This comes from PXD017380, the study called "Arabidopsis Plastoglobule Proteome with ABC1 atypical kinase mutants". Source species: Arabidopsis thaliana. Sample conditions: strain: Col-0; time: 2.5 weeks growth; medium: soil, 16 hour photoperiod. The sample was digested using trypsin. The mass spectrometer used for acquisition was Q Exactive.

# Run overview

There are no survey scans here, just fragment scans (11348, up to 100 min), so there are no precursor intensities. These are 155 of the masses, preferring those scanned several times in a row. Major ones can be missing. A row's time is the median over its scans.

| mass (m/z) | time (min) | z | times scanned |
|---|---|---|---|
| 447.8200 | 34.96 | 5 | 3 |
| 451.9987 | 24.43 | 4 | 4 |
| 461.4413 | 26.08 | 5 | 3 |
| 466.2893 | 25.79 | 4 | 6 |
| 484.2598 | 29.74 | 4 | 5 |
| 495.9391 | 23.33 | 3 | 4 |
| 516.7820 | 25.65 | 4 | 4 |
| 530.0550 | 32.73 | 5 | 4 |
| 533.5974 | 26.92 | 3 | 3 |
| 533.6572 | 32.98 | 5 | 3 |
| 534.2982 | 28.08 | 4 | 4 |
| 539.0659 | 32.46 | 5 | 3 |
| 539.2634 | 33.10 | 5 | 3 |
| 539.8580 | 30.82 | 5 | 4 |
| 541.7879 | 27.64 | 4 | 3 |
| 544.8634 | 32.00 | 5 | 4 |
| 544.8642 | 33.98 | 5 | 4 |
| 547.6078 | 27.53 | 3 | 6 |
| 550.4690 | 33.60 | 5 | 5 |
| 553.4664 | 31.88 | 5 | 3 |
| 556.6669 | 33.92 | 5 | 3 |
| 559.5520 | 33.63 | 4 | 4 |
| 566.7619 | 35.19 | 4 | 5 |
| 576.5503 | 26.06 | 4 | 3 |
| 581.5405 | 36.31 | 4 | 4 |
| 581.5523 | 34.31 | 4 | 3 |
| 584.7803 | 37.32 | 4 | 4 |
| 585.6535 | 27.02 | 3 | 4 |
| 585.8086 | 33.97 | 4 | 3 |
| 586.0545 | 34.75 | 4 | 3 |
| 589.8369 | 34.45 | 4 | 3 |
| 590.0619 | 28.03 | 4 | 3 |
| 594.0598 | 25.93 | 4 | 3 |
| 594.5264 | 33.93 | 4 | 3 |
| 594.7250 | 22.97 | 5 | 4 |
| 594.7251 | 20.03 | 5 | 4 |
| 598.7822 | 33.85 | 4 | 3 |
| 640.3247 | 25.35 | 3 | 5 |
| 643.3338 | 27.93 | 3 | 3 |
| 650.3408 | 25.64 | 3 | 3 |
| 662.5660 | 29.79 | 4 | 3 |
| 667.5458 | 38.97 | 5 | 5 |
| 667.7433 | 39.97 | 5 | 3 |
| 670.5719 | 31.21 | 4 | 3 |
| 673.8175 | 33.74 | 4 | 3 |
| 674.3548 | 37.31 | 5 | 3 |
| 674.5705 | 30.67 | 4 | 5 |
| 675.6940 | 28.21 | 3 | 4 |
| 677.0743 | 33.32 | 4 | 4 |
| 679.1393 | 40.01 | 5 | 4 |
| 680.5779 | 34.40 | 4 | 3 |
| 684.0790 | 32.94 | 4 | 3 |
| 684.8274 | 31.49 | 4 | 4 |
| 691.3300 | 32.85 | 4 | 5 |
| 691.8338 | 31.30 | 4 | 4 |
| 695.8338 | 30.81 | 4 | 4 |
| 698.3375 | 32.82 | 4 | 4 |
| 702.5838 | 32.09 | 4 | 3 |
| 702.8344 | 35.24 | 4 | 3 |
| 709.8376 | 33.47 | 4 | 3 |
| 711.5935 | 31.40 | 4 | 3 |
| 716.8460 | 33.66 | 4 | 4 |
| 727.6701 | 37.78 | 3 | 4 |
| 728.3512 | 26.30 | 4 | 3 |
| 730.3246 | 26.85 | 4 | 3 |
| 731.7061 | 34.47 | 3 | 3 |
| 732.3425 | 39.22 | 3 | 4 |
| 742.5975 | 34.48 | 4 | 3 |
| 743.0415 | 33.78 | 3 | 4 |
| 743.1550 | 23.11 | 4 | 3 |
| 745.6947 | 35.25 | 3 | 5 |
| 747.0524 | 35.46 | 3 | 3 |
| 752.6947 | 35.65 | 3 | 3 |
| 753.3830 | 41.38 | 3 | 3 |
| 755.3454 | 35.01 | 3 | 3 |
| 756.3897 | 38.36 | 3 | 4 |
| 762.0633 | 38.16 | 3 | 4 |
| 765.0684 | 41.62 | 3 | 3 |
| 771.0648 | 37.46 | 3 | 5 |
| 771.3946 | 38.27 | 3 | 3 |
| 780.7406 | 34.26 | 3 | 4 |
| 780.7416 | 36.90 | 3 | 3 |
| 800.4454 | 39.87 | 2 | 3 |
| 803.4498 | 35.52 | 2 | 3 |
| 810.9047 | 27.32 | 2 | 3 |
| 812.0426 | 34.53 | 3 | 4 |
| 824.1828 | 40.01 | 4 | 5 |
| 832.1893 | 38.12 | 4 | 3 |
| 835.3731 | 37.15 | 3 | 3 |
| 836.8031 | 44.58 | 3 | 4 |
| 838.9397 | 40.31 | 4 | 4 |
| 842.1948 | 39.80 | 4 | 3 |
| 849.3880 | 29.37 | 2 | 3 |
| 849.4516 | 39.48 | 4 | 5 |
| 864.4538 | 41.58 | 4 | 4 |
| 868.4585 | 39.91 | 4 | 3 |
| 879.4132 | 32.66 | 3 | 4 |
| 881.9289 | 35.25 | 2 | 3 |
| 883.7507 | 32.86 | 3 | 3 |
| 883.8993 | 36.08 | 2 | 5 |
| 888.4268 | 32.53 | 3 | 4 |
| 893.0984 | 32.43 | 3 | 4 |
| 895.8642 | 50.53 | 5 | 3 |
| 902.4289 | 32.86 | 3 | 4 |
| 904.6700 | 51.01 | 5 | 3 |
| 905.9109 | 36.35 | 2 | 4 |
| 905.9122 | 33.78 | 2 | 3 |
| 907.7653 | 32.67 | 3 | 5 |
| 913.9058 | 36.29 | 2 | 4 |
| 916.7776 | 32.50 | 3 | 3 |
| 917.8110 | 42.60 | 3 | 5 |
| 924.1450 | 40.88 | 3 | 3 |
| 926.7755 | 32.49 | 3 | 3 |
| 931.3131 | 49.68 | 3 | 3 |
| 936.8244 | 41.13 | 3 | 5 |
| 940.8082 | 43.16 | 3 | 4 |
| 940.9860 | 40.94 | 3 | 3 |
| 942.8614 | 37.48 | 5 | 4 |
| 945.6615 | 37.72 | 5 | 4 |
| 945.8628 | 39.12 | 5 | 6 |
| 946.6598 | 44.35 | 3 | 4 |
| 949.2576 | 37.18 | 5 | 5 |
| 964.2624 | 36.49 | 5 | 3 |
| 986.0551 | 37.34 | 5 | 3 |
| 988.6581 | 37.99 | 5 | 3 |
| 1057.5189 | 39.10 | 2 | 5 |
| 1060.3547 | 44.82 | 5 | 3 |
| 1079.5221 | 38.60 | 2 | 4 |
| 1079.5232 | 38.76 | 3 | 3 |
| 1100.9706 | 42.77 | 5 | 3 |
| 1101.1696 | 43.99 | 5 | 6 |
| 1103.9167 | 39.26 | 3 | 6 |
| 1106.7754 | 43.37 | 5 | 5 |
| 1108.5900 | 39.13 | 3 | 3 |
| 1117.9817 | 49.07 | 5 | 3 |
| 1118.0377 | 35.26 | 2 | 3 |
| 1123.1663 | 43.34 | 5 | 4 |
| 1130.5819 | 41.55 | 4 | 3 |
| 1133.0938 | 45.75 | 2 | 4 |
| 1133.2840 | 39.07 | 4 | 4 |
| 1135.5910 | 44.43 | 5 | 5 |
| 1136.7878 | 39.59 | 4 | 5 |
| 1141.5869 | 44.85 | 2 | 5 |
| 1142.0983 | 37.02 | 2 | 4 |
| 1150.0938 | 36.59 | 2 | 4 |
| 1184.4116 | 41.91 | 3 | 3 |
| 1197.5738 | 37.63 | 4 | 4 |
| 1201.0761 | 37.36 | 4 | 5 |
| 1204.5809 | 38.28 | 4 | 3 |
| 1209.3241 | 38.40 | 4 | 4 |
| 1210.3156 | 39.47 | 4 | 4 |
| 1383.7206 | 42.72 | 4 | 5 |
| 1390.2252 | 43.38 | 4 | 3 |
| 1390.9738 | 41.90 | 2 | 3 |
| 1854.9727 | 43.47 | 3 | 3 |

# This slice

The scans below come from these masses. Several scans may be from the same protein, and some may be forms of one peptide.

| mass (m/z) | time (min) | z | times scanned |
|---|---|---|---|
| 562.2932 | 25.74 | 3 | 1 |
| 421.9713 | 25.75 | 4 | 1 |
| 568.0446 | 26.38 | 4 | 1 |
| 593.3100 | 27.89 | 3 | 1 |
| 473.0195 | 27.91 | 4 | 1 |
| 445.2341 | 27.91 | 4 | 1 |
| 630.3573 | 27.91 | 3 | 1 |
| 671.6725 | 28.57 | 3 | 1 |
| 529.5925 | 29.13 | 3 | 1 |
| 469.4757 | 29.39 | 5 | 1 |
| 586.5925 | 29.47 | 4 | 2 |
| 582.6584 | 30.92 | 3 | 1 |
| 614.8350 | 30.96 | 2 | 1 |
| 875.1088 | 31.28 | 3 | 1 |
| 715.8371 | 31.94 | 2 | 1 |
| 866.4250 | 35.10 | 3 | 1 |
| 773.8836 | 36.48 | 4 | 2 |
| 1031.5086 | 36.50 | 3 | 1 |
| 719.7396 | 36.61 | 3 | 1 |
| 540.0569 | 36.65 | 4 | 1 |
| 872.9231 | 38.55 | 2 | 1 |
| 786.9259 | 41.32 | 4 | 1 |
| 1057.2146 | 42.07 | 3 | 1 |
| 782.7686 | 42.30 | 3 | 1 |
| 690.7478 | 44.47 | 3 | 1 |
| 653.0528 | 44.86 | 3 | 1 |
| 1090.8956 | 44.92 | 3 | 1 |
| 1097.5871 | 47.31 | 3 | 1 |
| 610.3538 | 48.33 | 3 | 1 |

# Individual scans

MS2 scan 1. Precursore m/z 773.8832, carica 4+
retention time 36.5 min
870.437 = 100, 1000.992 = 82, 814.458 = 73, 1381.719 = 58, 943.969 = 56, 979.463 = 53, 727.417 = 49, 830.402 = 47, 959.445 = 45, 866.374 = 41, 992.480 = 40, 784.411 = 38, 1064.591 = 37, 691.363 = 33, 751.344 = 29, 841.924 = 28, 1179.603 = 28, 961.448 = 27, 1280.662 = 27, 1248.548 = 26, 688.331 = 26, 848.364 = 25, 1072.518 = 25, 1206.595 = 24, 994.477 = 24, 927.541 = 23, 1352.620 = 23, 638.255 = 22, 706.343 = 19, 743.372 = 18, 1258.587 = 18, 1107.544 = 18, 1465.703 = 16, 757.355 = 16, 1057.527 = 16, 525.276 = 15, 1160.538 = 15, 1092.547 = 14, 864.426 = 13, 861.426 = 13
What each peak is:
870.437 → y17++
1000.992 → y19++
814.458 → y8
1381.719 → y13
943.969 → y18++
979.463 → b8
727.417 → y7
866.374 → b7
992.480 → y19-NH3++
784.411 → y15++
1064.591 → y10
691.363 → y13++
841.924 → y16++
1179.603 → y11
961.448 → b8-H2O
1280.662 → y12
688.331 → b6-H2O
848.364 → b7-H2O
1206.595 → b10
927.541 → y9
706.343 → b6
1258.587 → b23-H2O++
1057.527 → y20++
525.276 → b5-H2O
1092.547 → b9
864.426 → b24+++
861.426 → y17-H2O++
Proposed peptide: EVKDAYC(+57.02)LLNFGDSVTTDHISPAGNIQK
Conf.: 99%

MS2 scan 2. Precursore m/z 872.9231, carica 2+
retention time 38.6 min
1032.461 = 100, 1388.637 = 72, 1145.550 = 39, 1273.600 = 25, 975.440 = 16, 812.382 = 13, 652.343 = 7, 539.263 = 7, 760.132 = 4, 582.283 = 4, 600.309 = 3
What each peak is:
1032.461 → y8
1388.637 → y11
1145.550 → y9
1273.600 → y10
975.440 → y7
812.382 → y6
652.343 → y5
539.263 → y4
582.283 → b6-H2O
600.309 → b6
Proposed peptide: GSVIDQLGYC(+57.02)INSYR
Conf.: 99%

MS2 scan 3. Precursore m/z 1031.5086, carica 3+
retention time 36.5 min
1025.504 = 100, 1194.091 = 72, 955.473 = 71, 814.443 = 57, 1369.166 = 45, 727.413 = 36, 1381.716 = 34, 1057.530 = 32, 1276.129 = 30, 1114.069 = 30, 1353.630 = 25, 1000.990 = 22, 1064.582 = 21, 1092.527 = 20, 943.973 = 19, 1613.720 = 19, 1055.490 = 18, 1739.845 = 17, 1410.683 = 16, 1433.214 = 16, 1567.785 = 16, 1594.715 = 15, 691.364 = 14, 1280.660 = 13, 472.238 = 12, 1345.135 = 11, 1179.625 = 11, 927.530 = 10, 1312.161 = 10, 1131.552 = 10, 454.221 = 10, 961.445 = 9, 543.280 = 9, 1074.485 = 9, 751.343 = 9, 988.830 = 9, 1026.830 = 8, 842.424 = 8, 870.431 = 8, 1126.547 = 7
Same neutral mass as scan 1, at another charge and at about the same time. Recurring here: that scan's y11, y12, y13, y13++, y17++, y18++, y19++ and y20++.
What each peak is:
1025.504 → prec-H2O+++
1194.091 → y22++
955.473 → y26+++
814.443 → y8
727.413 → y7
1381.716 → y13
1057.530 → y20++
1114.069 → y21++
1353.630 → b11
1000.990 → y19++
1064.582 → y10
1092.527 → b9
943.973 → y18++
1739.845 → y17
1410.683 → b12
1567.785 → y15
1594.715 → b14-H2O
691.364 → y13++
1280.660 → y12
472.238 → b4
1179.625 → y11
927.530 → y9
454.221 → b4-H2O
961.445 → b8-H2O
543.280 → b5
1074.485 → b19-H2O++
870.431 → y17++
Proposed peptide: EVKDAYC(+57.02)LLNFGDSVTTDHISPAGNIQK
Conf.: 99%

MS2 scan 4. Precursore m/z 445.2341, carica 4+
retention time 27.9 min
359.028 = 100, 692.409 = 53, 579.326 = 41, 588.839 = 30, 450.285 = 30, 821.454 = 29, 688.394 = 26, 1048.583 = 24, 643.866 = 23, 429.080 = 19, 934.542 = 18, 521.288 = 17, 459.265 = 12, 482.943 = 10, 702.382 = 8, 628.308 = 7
What each peak is:
692.409 → y5
579.326 → y4
588.839 → y9++
450.285 → y3
821.454 → y6
688.394 → y11++
1048.583 → y8
643.866 → y10-H2O++
934.542 → y7
521.288 → y13+++
459.265 → y11+++
482.943 → y12+++
Proposed peptide: SEDAAQKNLELEFKR
Conf.: 99%

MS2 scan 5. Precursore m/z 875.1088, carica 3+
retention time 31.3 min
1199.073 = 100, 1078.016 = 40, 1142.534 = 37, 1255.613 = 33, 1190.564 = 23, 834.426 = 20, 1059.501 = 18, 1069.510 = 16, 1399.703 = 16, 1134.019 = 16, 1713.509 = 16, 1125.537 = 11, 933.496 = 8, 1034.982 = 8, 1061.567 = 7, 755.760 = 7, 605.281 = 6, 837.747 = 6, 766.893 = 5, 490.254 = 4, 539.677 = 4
What each peak is:
1199.073 → y20++
1078.016 → y18++
1142.534 → y19++
1255.613 → y21++
1190.564 → y20-NH3++
834.426 → y7
1069.510 → y18-NH3++
1399.703 → b12
1134.019 → y19-NH3++
933.496 → y8
1061.567 → y9
605.281 → y5
490.254 → y4
Proposed peptide: ILLESAIRNC(+57.02)DNYQVTKDDVEK
Conf.: 90%

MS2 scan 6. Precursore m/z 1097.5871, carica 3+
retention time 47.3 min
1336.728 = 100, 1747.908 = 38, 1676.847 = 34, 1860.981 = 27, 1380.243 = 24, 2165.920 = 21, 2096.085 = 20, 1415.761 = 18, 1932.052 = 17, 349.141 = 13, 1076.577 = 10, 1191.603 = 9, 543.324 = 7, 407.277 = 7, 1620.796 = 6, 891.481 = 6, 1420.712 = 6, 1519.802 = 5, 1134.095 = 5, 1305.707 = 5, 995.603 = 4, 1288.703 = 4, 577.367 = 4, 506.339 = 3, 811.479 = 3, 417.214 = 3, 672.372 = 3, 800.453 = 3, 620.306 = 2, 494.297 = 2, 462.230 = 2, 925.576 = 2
What each peak is:
1747.908 → y16
1676.847 → y15
1860.981 → y17
1076.577 → y9
1191.603 → y10
543.324 → y5
506.339 → PPLVV internal
672.372 → y6
800.453 → y7
620.306 → b6
462.230 → b4
Proposed peptide: ANYLASPPLVVAYALAGTVDIDFEKEPIGTR
Conf.: 90%

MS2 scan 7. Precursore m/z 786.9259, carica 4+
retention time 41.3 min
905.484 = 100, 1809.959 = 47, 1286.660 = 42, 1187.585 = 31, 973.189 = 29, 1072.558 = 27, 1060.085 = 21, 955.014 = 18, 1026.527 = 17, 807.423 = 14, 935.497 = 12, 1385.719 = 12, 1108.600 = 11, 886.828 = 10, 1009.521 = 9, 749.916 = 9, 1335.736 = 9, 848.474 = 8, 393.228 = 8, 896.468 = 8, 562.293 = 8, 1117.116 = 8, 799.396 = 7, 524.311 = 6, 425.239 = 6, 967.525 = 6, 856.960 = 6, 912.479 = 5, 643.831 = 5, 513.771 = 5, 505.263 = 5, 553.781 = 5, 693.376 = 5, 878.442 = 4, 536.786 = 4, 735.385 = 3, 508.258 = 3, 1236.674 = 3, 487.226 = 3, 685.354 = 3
What each peak is:
905.484 → y16++
1809.959 → y16
1286.660 → y11
1187.585 → y10
973.189 → y27+++
1072.558 → y9
1060.085 → y19++
955.014 → y17++
1026.527 → b10
807.423 → y14++
935.497 → y8
1385.719 → y12
1108.600 → y20-NH3++
886.828 → y24+++
1009.521 → b10-NH3
749.916 → y13++
1335.736 → b13
848.474 → y7
393.228 → y3
896.468 → y16-H2O++
562.293 → b11++
1117.116 → y20++
799.396 → b8
524.311 → PVDLV internal
425.239 → PVDL internal
856.960 → y15++
912.479 → b9
643.831 → y11++
513.771 → b10++
505.263 → b10-NH3++
553.781 → b11-NH3++
693.376 → y12++
536.786 → y9++
735.385 → y6
508.258 → y4
1236.674 → b12
487.226 → b5
Proposed peptide: NLGSDPSKINPLVPVDLVVDHSIQVDFAR
Conf.: 99%

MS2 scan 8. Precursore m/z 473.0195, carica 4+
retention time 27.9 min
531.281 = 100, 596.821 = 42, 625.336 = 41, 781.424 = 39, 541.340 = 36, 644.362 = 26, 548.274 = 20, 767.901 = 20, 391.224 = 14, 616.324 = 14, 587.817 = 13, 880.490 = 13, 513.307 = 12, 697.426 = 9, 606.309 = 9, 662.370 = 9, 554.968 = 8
What each peak is:
531.281 → y5
596.821 → y11++
625.336 → y12++
781.424 → y7
541.340 → b5
644.362 → y6
767.901 → y15++
391.224 → y7++
616.324 → y12-H2O++
587.817 → y11-H2O++
880.490 → y8
697.426 → b7
662.370 → PNTVHI internal
554.968 → y16+++
Proposed peptide: LLKGEVGPNTVHIPTGEK
Conf.: 99%

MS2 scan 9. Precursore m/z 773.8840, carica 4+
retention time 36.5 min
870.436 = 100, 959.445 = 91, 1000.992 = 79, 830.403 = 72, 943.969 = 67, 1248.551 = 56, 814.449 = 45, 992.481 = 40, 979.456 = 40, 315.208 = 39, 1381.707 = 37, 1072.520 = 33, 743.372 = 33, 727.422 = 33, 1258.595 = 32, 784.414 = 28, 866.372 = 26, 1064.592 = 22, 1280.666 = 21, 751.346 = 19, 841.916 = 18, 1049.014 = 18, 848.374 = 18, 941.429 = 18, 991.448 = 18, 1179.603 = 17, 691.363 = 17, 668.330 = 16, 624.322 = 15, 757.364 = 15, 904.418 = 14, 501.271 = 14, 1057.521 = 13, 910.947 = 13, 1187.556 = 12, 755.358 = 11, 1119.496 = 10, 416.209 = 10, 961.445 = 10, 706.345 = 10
The same neutral mass as scan 3, at another charge and at about the same time. The peaks in common include scan 3's y11, y12, y13, y13++, y17++, y18++, y19++ and y20++.
What each peak is:
870.436 → y17++
1000.992 → y19++
943.969 → y18++
814.449 → y8
992.481 → y19-NH3++
979.456 → b8
1381.707 → y13
727.422 → y7
1258.595 → b23-H2O++
784.414 → y15++
866.372 → b7
1064.592 → y10
1280.666 → y12
841.916 → y16++
1049.014 → y20-NH3++
848.374 → b7-H2O
1179.603 → y11
691.363 → y13++
668.330 → b11-H2O++
1057.521 → y20++
961.445 → b8-H2O
706.345 → b6
Proposed peptide: EVKDAYC(+57.02)LLNFGDSVTTDHISPAGNIQK
Conf.: 99%

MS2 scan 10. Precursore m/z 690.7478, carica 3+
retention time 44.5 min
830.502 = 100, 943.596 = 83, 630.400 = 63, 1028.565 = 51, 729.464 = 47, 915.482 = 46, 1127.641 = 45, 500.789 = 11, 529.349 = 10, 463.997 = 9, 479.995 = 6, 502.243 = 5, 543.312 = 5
What each peak is:
830.502 → y7
943.596 → y8
630.400 → y5
1028.565 → b10
729.464 → y6
915.482 → b9
1127.641 → b11
529.349 → y4
Proposed peptide: LKEGVTATDLVLTVTQILR
Conf.: 90%

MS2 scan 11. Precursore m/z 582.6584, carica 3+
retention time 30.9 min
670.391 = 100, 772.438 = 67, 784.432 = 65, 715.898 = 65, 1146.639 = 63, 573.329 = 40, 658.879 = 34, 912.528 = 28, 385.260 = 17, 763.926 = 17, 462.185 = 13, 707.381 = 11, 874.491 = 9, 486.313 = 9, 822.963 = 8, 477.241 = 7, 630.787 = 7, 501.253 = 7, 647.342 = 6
What each peak is:
670.391 → y6
772.438 → y14++
784.432 → y7
715.898 → y13++
1146.639 → y10
573.329 → y5
658.879 → y12++
912.528 → y8
385.260 → y3
763.926 → y14-NH3++
707.381 → y13-NH3++
486.313 → y4
822.963 → y15++
Proposed peptide: TTLNGISFKNPSTPIR
Conf.: 99%

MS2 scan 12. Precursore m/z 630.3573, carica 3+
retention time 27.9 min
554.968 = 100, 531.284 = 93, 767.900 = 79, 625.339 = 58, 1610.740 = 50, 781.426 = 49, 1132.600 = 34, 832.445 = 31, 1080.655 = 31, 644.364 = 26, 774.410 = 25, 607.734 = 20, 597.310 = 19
The same neutral mass as scan 8, in a different charge state and at about the same time. The peaks in common include scan 8's y5, y6, y7, y12++, y15++ and y16+++.
What each peak is:
554.968 → y16+++
531.284 → y5
767.900 → y15++
625.339 → y12++
781.426 → y7
644.364 → y6
Proposed peptide: LLKGEVGPNTVHIPTGEK
Conf.: 90%

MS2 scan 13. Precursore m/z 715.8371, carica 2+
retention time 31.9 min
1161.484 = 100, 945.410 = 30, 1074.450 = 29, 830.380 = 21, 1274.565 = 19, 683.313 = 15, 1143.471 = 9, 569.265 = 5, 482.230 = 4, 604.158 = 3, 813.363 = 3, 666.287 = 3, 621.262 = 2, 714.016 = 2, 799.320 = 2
What each peak is:
1161.484 → y10
945.410 → y8
1074.450 → y9
830.380 → y7
1274.565 → y11
683.313 → y6
1143.471 → y10-H2O
569.265 → y5
482.230 → y4
813.363 → y7-NH3
666.287 → y6-NH3
Proposed peptide: GVISEDFNSYGSR
Conf.: 99%

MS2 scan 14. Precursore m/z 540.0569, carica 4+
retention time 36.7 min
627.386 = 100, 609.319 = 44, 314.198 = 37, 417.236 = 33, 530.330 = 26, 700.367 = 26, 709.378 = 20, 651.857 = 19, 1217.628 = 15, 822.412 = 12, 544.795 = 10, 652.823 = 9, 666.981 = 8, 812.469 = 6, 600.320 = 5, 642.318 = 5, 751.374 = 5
What each peak is:
627.386 → y5
609.319 → b10++
314.198 → y5++
530.330 → y4
700.367 → b12-H2O++
709.378 → b12++
1217.628 → b10
544.795 → b9++
812.469 → b7
600.320 → b10-H2O++
Proposed peptide: GVIKREEFEEISIPILER
Conf.: 90%

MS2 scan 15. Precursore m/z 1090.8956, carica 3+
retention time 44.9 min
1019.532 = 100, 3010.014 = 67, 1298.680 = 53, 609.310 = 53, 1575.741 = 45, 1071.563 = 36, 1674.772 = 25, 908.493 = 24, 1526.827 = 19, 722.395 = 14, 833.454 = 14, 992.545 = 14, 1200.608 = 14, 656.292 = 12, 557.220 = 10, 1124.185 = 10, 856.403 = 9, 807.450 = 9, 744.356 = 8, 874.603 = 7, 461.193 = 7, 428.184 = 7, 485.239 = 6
What each peak is:
1019.532 → b8
1298.680 → y11
609.310 → y5
1575.741 → b13
1071.563 → y9
908.493 → y8
722.395 → y6
833.454 → b7
656.292 → PSNEEV internal
557.220 → PSNEE internal
Proposed peptide: SVYLRDVWPSNEEVAQVVQYSVLPSMFK
Conf.: 90%

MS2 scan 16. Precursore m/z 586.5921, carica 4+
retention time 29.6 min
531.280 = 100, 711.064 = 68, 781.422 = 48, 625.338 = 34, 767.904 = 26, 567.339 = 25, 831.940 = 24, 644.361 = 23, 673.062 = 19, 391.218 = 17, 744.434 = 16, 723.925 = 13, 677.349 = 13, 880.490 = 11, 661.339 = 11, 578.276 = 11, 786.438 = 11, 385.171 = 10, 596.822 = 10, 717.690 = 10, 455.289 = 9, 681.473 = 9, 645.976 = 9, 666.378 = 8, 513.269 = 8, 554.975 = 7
Relative to scan 12, this peptide measures about 454.29 Da heavier. The peaks in common include scan 12's y5, y6, y7, y12++, y15++ and y16+++.
What each peak is:
531.280 → y5
711.064 → y20+++
781.422 → y7
625.338 → y12++
767.904 → y15++
567.339 → b16+++
831.940 → y16++
644.361 → y6
673.062 → y19+++
391.218 → y7++
723.925 → b14-NH3++
880.490 → y8
385.171 → PTGE internal
596.822 → y11++
455.289 → b4
681.473 → b6
513.269 → y5-H2O
554.975 → y16+++
Proposed peptide: IVNKLLKGEVGPNTVHIPTGEK
Conf.: 99%

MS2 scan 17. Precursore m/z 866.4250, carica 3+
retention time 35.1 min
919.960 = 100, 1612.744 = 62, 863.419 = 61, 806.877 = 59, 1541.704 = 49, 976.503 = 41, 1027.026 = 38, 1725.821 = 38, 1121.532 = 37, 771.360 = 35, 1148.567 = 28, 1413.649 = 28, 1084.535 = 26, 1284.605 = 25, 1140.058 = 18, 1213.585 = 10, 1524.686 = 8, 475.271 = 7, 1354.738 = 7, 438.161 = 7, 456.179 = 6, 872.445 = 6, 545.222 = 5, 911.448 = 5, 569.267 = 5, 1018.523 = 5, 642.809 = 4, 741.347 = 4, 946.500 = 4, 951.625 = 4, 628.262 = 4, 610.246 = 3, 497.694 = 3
What each peak is:
919.960 → y18++
1612.744 → y16
863.419 → y17++
806.877 → y16++
1541.704 → y15
976.503 → y19++
1027.026 → y20++
1725.821 → y17
1121.532 → y11
771.360 → y15++
1148.567 → y22++
1413.649 → y13
1084.535 → y21++
1284.605 → y12
1140.058 → y22-NH3++
1524.686 → y15-NH3
475.271 → y4
872.445 → b8
545.222 → b5
911.448 → y18-NH3++
1018.523 → y20-NH3++
642.809 → y12++
741.347 → b7-H2O
628.262 → b6-H2O
Proposed peptide: TAEQDTIILAGAEYGSGSSRDWAAK
Conf.: 99%

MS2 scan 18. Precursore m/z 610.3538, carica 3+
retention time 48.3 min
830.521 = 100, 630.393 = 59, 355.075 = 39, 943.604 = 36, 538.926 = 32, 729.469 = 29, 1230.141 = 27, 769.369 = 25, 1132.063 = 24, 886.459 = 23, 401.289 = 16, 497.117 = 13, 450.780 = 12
Relative to scan 10, the neutral mass is about 241.18 Da lighter. The peaks in common include scan 10's y5, y6, y7 and y8. Shifted by that mass: that scan's b11 to 886.459 (b9 here).
What each peak is:
830.521 → y7
630.393 → y5
943.604 → y8
729.469 → y6
769.369 → b8-H2O
886.459 → b9
401.289 → y3
Proposed peptide: EGVTATDLVLTVTQILR
Conf.: 90%

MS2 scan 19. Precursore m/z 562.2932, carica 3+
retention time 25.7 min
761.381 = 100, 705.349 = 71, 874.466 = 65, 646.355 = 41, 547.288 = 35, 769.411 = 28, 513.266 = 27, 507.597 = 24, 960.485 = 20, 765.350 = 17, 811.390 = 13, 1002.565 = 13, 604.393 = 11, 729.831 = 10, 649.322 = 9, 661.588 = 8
What each peak is:
761.381 → y7
705.349 → y12++
874.466 → y8
646.355 → y6
547.288 → y5
769.411 → y13++
513.266 → y13+++
811.390 → b6
1002.565 → y9
Proposed peptide: FKDEYKIDVSQNAK
Conf.: 99%

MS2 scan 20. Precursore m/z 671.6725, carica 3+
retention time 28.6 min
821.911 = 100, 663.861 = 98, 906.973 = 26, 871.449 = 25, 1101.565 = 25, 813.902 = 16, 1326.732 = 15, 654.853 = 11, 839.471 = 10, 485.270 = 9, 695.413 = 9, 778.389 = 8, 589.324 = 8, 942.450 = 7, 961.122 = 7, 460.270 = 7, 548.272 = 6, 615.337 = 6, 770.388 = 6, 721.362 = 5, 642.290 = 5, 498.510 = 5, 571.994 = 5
What each peak is:
821.911 → y14++
663.861 → y11++
906.973 → y16++
871.449 → y15++
1101.565 → y9
1326.732 → y11
654.853 → y11-H2O++
839.471 → y7
778.389 → y13++
589.324 → y5
460.270 → y4
615.337 → y10++
721.362 → y12++
Proposed peptide: EAAVSNDPKFDHIELAEK
Conf.: 99%

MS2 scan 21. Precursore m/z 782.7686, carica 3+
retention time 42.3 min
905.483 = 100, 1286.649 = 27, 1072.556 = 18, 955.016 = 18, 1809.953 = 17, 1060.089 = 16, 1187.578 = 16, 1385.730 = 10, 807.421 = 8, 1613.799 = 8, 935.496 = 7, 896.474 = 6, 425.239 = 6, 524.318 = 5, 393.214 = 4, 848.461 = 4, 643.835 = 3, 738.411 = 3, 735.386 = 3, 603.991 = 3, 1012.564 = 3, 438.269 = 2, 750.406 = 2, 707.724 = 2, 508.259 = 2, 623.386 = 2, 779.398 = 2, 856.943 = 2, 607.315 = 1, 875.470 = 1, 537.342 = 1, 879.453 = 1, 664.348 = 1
Compared with scan 7, the neutral mass is about 798.39 Da lighter. Recurring here: scan 7's y11++, y12, y14++, y15++, y16, y16++, y17++ and y19++. Moved by the same mass: scan 7's b13 to 537.342 (b5 here).
What each peak is:
905.483 → y16++
1286.649 → y11
1072.556 → y9
955.016 → y17++
1809.953 → y16
1060.089 → y19++
1187.578 → y10
1385.730 → y12
807.421 → y14++
1613.799 → y14
935.496 → y8
896.474 → y16-H2O++
425.239 → PVDL internal
848.461 → y7
643.835 → y11++
735.386 → y6
438.269 → b4
508.259 → y4
856.943 → y15++
607.315 → y5
537.342 → b5
Proposed peptide: INPLVPVDLVVDHSIQVDFAR
Conf.: 99%

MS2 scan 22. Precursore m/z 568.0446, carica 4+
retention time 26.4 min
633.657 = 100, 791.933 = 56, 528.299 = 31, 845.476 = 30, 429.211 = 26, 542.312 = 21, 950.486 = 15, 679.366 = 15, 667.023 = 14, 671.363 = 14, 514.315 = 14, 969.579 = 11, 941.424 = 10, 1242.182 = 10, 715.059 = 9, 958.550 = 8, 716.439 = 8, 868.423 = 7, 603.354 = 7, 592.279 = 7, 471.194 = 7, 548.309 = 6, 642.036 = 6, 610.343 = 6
Relative to scan 20, this peptide measures about 256.15 Da heavier. Moved by the same mass, divided by the ion's charge: that scan's y4 to 716.439 (y6 here), y5 to 845.476 (y7 here), y11++ to 791.933 (y13++ here).
What each peak is:
633.657 → y16+++
791.933 → y13++
528.299 → y13+++
845.476 → y7
679.366 → y11++
958.550 → y8
716.439 → y6
603.354 → y5
548.309 → y9++
Proposed peptide: EAAVSNDPKFDHIELAEKQK
Conf.: 90%

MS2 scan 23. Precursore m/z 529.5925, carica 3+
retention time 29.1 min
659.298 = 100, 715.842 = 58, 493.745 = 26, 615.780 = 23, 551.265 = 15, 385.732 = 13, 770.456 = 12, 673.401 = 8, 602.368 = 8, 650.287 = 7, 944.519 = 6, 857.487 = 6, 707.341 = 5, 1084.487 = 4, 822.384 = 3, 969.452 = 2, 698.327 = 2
What each peak is:
659.298 → y11++
715.842 → y12++
493.745 → y8++
615.780 → y10++
551.265 → y9++
650.287 → y11-H2O++
1084.487 → y9-NH3
822.384 → y7-NH3
969.452 → y8-NH3
Proposed peptide: GVISEDFNSYGSRR
Conf.: 90%

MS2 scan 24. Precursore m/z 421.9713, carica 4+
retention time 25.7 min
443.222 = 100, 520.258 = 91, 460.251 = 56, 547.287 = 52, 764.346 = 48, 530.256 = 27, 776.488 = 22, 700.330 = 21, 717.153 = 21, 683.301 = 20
What each peak is:
443.222 → y4-NH3
520.258 → b8++
460.251 → y4
547.287 → y5
530.256 → y5-NH3
683.301 → b5
Proposed peptide: FKDEYKIDVSQNAK
Conf.: 90%

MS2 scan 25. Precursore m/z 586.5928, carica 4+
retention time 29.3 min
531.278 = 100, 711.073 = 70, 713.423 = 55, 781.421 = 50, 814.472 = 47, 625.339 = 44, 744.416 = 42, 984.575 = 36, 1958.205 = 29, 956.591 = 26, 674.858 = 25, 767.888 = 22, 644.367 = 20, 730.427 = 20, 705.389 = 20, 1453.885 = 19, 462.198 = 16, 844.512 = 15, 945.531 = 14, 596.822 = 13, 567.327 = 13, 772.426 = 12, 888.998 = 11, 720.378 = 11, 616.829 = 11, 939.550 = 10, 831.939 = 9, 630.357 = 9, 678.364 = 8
The same precursor as scan 16 and at about the same time. Recurring here: scan 16's y5, y6, y7, y11++, y12++, y15++, y16++ and y20+++.
What each peak is:
531.278 → y5
711.073 → y20+++
781.421 → y7
625.339 → y12++
674.858 → y13++
767.888 → y15++
644.367 → y6
596.822 → y11++
567.327 → b16+++
616.829 → y12-NH3++
831.939 → y16++
630.357 → y18+++
Proposed peptide: IVNKLLKGEVGPNTVHIPTGEK
Conf.: 90%

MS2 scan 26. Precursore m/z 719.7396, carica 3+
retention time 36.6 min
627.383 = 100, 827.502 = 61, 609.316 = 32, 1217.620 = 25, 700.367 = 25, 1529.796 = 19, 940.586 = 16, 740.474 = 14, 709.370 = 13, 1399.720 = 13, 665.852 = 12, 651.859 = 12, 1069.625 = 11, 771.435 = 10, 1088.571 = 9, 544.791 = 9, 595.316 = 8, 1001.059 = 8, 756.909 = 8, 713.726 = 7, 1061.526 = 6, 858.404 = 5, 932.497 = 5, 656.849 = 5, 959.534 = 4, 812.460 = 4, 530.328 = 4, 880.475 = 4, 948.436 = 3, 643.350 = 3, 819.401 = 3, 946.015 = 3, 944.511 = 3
Same neutral mass as scan 14, in a different charge state and at about the same time. Recurring here: that scan's b7, b9++, b10, b10++, b12++, y4 and y5.
What each peak is:
627.383 → y5
827.502 → y7
609.316 → b10++
1217.620 → b10
700.367 → b12-H2O++
940.586 → y8
740.474 → y6
709.370 → b12++
1399.720 → b12-H2O
665.852 → b11++
1069.625 → y9
1088.571 → b9
544.791 → b9++
1001.059 → y16++
756.909 → b13-H2O++
713.726 → prec-H2O+++
656.849 → b11-H2O++
959.534 → b8
812.460 → b7
530.328 → y4
880.475 → y14++
944.511 → y15++
Proposed peptide: GVIKREEFEEISIPILER
Conf.: 99%

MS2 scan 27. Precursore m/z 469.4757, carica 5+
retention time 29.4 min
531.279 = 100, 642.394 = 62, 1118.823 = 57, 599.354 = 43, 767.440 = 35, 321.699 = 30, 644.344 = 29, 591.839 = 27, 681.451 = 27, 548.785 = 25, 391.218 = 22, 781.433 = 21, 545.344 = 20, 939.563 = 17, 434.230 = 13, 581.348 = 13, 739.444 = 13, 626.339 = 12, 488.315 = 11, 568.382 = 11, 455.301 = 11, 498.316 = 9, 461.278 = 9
The same neutral mass as scan 16, in a different charge state and at about the same time. Recurring here: that scan's y5, y7 and y7++.
What each peak is:
531.279 → y5
391.218 → y7++
781.433 → y7
434.230 → y4
626.339 → y6-H2O
568.382 → b5
455.301 → b4
498.316 → b9++
Proposed peptide: IVNKLLKGEVGPNTVHIPTGEK
Conf.: 90%

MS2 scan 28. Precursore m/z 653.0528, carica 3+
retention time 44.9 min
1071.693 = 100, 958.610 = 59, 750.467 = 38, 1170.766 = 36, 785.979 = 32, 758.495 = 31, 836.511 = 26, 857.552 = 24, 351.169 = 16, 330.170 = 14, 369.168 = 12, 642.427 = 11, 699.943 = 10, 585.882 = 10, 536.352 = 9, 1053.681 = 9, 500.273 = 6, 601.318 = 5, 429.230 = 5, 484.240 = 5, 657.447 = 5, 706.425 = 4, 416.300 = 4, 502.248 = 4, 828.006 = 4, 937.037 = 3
Compared with scan 18, this peptide measures about 128.10 Da heavier. Moved by the same mass: that scan's y5 to 758.495 (y6 here), y6 to 857.552 (y7 here), y7 to 958.610 (y8 here), y8 to 1071.693 (y9 here).
What each peak is:
1071.693 → y9
958.610 → y8
750.467 → y13++
1170.766 → y10
785.979 → y14++
758.495 → y6
836.511 → y15++
857.552 → y7
330.170 → TDL internal
642.427 → y11++
699.943 → y12++
585.882 → y10++
536.352 → y9++
1053.681 → y9-H2O
657.447 → y5
416.300 → y3
828.006 → y15-NH3++
Proposed peptide: EGVTATDLVLTVTQILRK
Conf.: 99%

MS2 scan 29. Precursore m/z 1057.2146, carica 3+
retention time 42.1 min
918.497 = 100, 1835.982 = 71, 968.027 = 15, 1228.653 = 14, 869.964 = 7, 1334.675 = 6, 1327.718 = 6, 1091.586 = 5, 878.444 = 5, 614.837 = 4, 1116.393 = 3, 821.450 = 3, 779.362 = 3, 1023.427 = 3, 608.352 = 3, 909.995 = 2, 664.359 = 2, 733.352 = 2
What each peak is:
918.497 → y17++
1835.982 → y17
968.027 → y18++
1228.653 → y10
869.964 → y16++
1334.675 → b12
1327.718 → y11
1091.586 → y9
614.837 → y10++
821.450 → y15++
1023.427 → b9
909.995 → y17-NH3++
664.359 → y11++
Proposed peptide: WGSTAFQNMLVVPPGSGIVHQVNLEYLGR
Conf.: 90%

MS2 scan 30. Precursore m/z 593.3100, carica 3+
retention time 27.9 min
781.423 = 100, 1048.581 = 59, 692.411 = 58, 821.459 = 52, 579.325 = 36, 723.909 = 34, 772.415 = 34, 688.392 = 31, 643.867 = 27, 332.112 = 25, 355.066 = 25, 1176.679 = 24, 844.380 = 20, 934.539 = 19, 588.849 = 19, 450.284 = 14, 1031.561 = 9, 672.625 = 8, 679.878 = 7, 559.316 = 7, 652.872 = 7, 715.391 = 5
Same neutral mass as scan 4, in a different charge state and at about the same time. Recurring here: scan 4's y3, y4, y5, y6, y7, y8 and y11++.
What each peak is:
781.423 → y13++
1048.581 → y8
692.411 → y5
821.459 → y6
579.325 → y4
723.909 → y12++
772.415 → y13-H2O++
688.392 → y11++
643.867 → y10-H2O++
332.112 → b3
1176.679 → y9
844.380 → b8
934.539 → y7
450.284 → y3
1031.561 → y8-NH3
679.878 → y11-NH3++
652.872 → y10++
715.391 → y12-NH3++
Proposed peptide: SEDAAQKNLELEFKR
Conf.: 99%

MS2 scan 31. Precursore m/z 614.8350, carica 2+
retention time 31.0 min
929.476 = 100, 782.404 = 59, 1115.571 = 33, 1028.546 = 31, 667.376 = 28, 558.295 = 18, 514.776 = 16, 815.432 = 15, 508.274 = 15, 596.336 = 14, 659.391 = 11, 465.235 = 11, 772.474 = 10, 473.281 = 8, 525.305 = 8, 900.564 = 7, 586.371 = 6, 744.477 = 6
What each peak is:
929.476 → y8
782.404 → y7
1115.571 → y10
1028.546 → y9
667.376 → y6
558.295 → y10++
514.776 → y9++
508.274 → y4-NH3
596.336 → y5
465.235 → y8++
525.305 → y4
Proposed peptide: LSVFDAASKYK
Conf.: 99%

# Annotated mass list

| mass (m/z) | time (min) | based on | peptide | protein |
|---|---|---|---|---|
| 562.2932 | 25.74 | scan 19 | FKDEYKIDVSQNAK | HSP70-15 (or a close relative) |
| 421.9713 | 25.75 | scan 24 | FKDEYKIDVSQNAK | HSP70-15 (or a close relative) |
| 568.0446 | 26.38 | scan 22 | EAAVSNDPKFDHIELAEKQK | HSP70-15 |
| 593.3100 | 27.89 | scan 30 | SEDAAQKNLELEFKR | ACO2 |
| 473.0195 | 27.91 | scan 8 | LLKGEVGPNTVHIPTGEK | ACO2 |
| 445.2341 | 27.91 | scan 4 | SEDAAQKNLELEFKR | ACO2 |
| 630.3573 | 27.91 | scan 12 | LLKGEVGPNTVHIPTGEK | ACO2 |
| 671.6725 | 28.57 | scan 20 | EAAVSNDPKFDHIELAEK | HSP70-15 |
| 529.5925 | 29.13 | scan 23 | GVISEDFNSYGSRR | ACO2 |
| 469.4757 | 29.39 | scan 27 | IVNKLLKGEVGPNTVHIPTGEK | ACO2 |
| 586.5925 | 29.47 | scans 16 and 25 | IVNKLLKGEVGPNTVHIPTGEK | ACO2 |
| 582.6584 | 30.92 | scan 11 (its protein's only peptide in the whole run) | TTLNGISFKNPSTPIR | SKU5 (rests on one peptide) |
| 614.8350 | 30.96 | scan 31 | LSVFDAASKYK | ACO2 |
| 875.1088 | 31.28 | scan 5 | ILLESAIRNC(+57.02)DNYQVTKDDVEK | ACO2 |
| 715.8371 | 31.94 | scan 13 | GVISEDFNSYGSR | ACO2 |
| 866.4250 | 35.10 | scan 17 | TAEQDTIILAGAEYGSGSSRDWAAK | ACO2 |
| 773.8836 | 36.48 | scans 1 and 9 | EVKDAYC(+57.02)LLNFGDSVTTDHISPAGNIQK | ACO2 |
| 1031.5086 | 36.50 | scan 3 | EVKDAYC(+57.02)LLNFGDSVTTDHISPAGNIQK | ACO2 |
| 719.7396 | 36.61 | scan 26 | GVIKREEFEEISIPILER | HSP70-15 (or a close relative) |
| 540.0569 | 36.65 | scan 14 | GVIKREEFEEISIPILER | HSP70-15 (or a close relative) |
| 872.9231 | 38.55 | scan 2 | GSVIDQLGYC(+57.02)INSYR | HSP70-15 (or a close relative) |
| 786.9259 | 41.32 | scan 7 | NLGSDPSKINPLVPVDLVVDHSIQVDFAR | ACO2 |
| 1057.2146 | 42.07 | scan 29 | WGSTAFQNMLVVPPGSGIVHQVNLEYLGR | ACO2 (or a close relative) |
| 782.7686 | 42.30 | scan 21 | INPLVPVDLVVDHSIQVDFAR | ACO2 |
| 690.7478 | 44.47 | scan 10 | LKEGVTATDLVLTVTQILR | ACO2 |
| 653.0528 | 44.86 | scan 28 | EGVTATDLVLTVTQILRK | ACO2 |
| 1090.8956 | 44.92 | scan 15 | SVYLRDVWPSNEEVAQVVQYSVLPSMFK | ACO2 |
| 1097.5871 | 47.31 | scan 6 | ANYLASPPLVVAYALAGTVDIDFEKEPIGTR | ACO2 |
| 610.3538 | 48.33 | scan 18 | EGVTATDLVLTVTQILR | ACO2 |

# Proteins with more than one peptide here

- Scans 1, 3, 4, 5, 6, 7, 8, 9, 10, 12, 13, 15, 16, 17, 18, 21, 23, 25, 27, 28, 29, 30 and 31: 17 peptides of Aconitate hydratase 2, mitochondrial (ACO2, Q94A28). These scans cover residues 142-163, 207-250, 260-288, 352-371, 649-679, 684-711, 762-789, 801-814 and 830-887 of its 995 residues. 1 of the peptides could also come from a close relative.
- Scans 2, 14, 19, 20, 22, 24 and 26: 5 peptides of Heat shock 70 kDa protein 15 (HSP70-15, F4HQD4). These scans cover residues 246-259, 296-313 and 701-735 of its 831 residues. 3 of the peptides could also come from a close relative.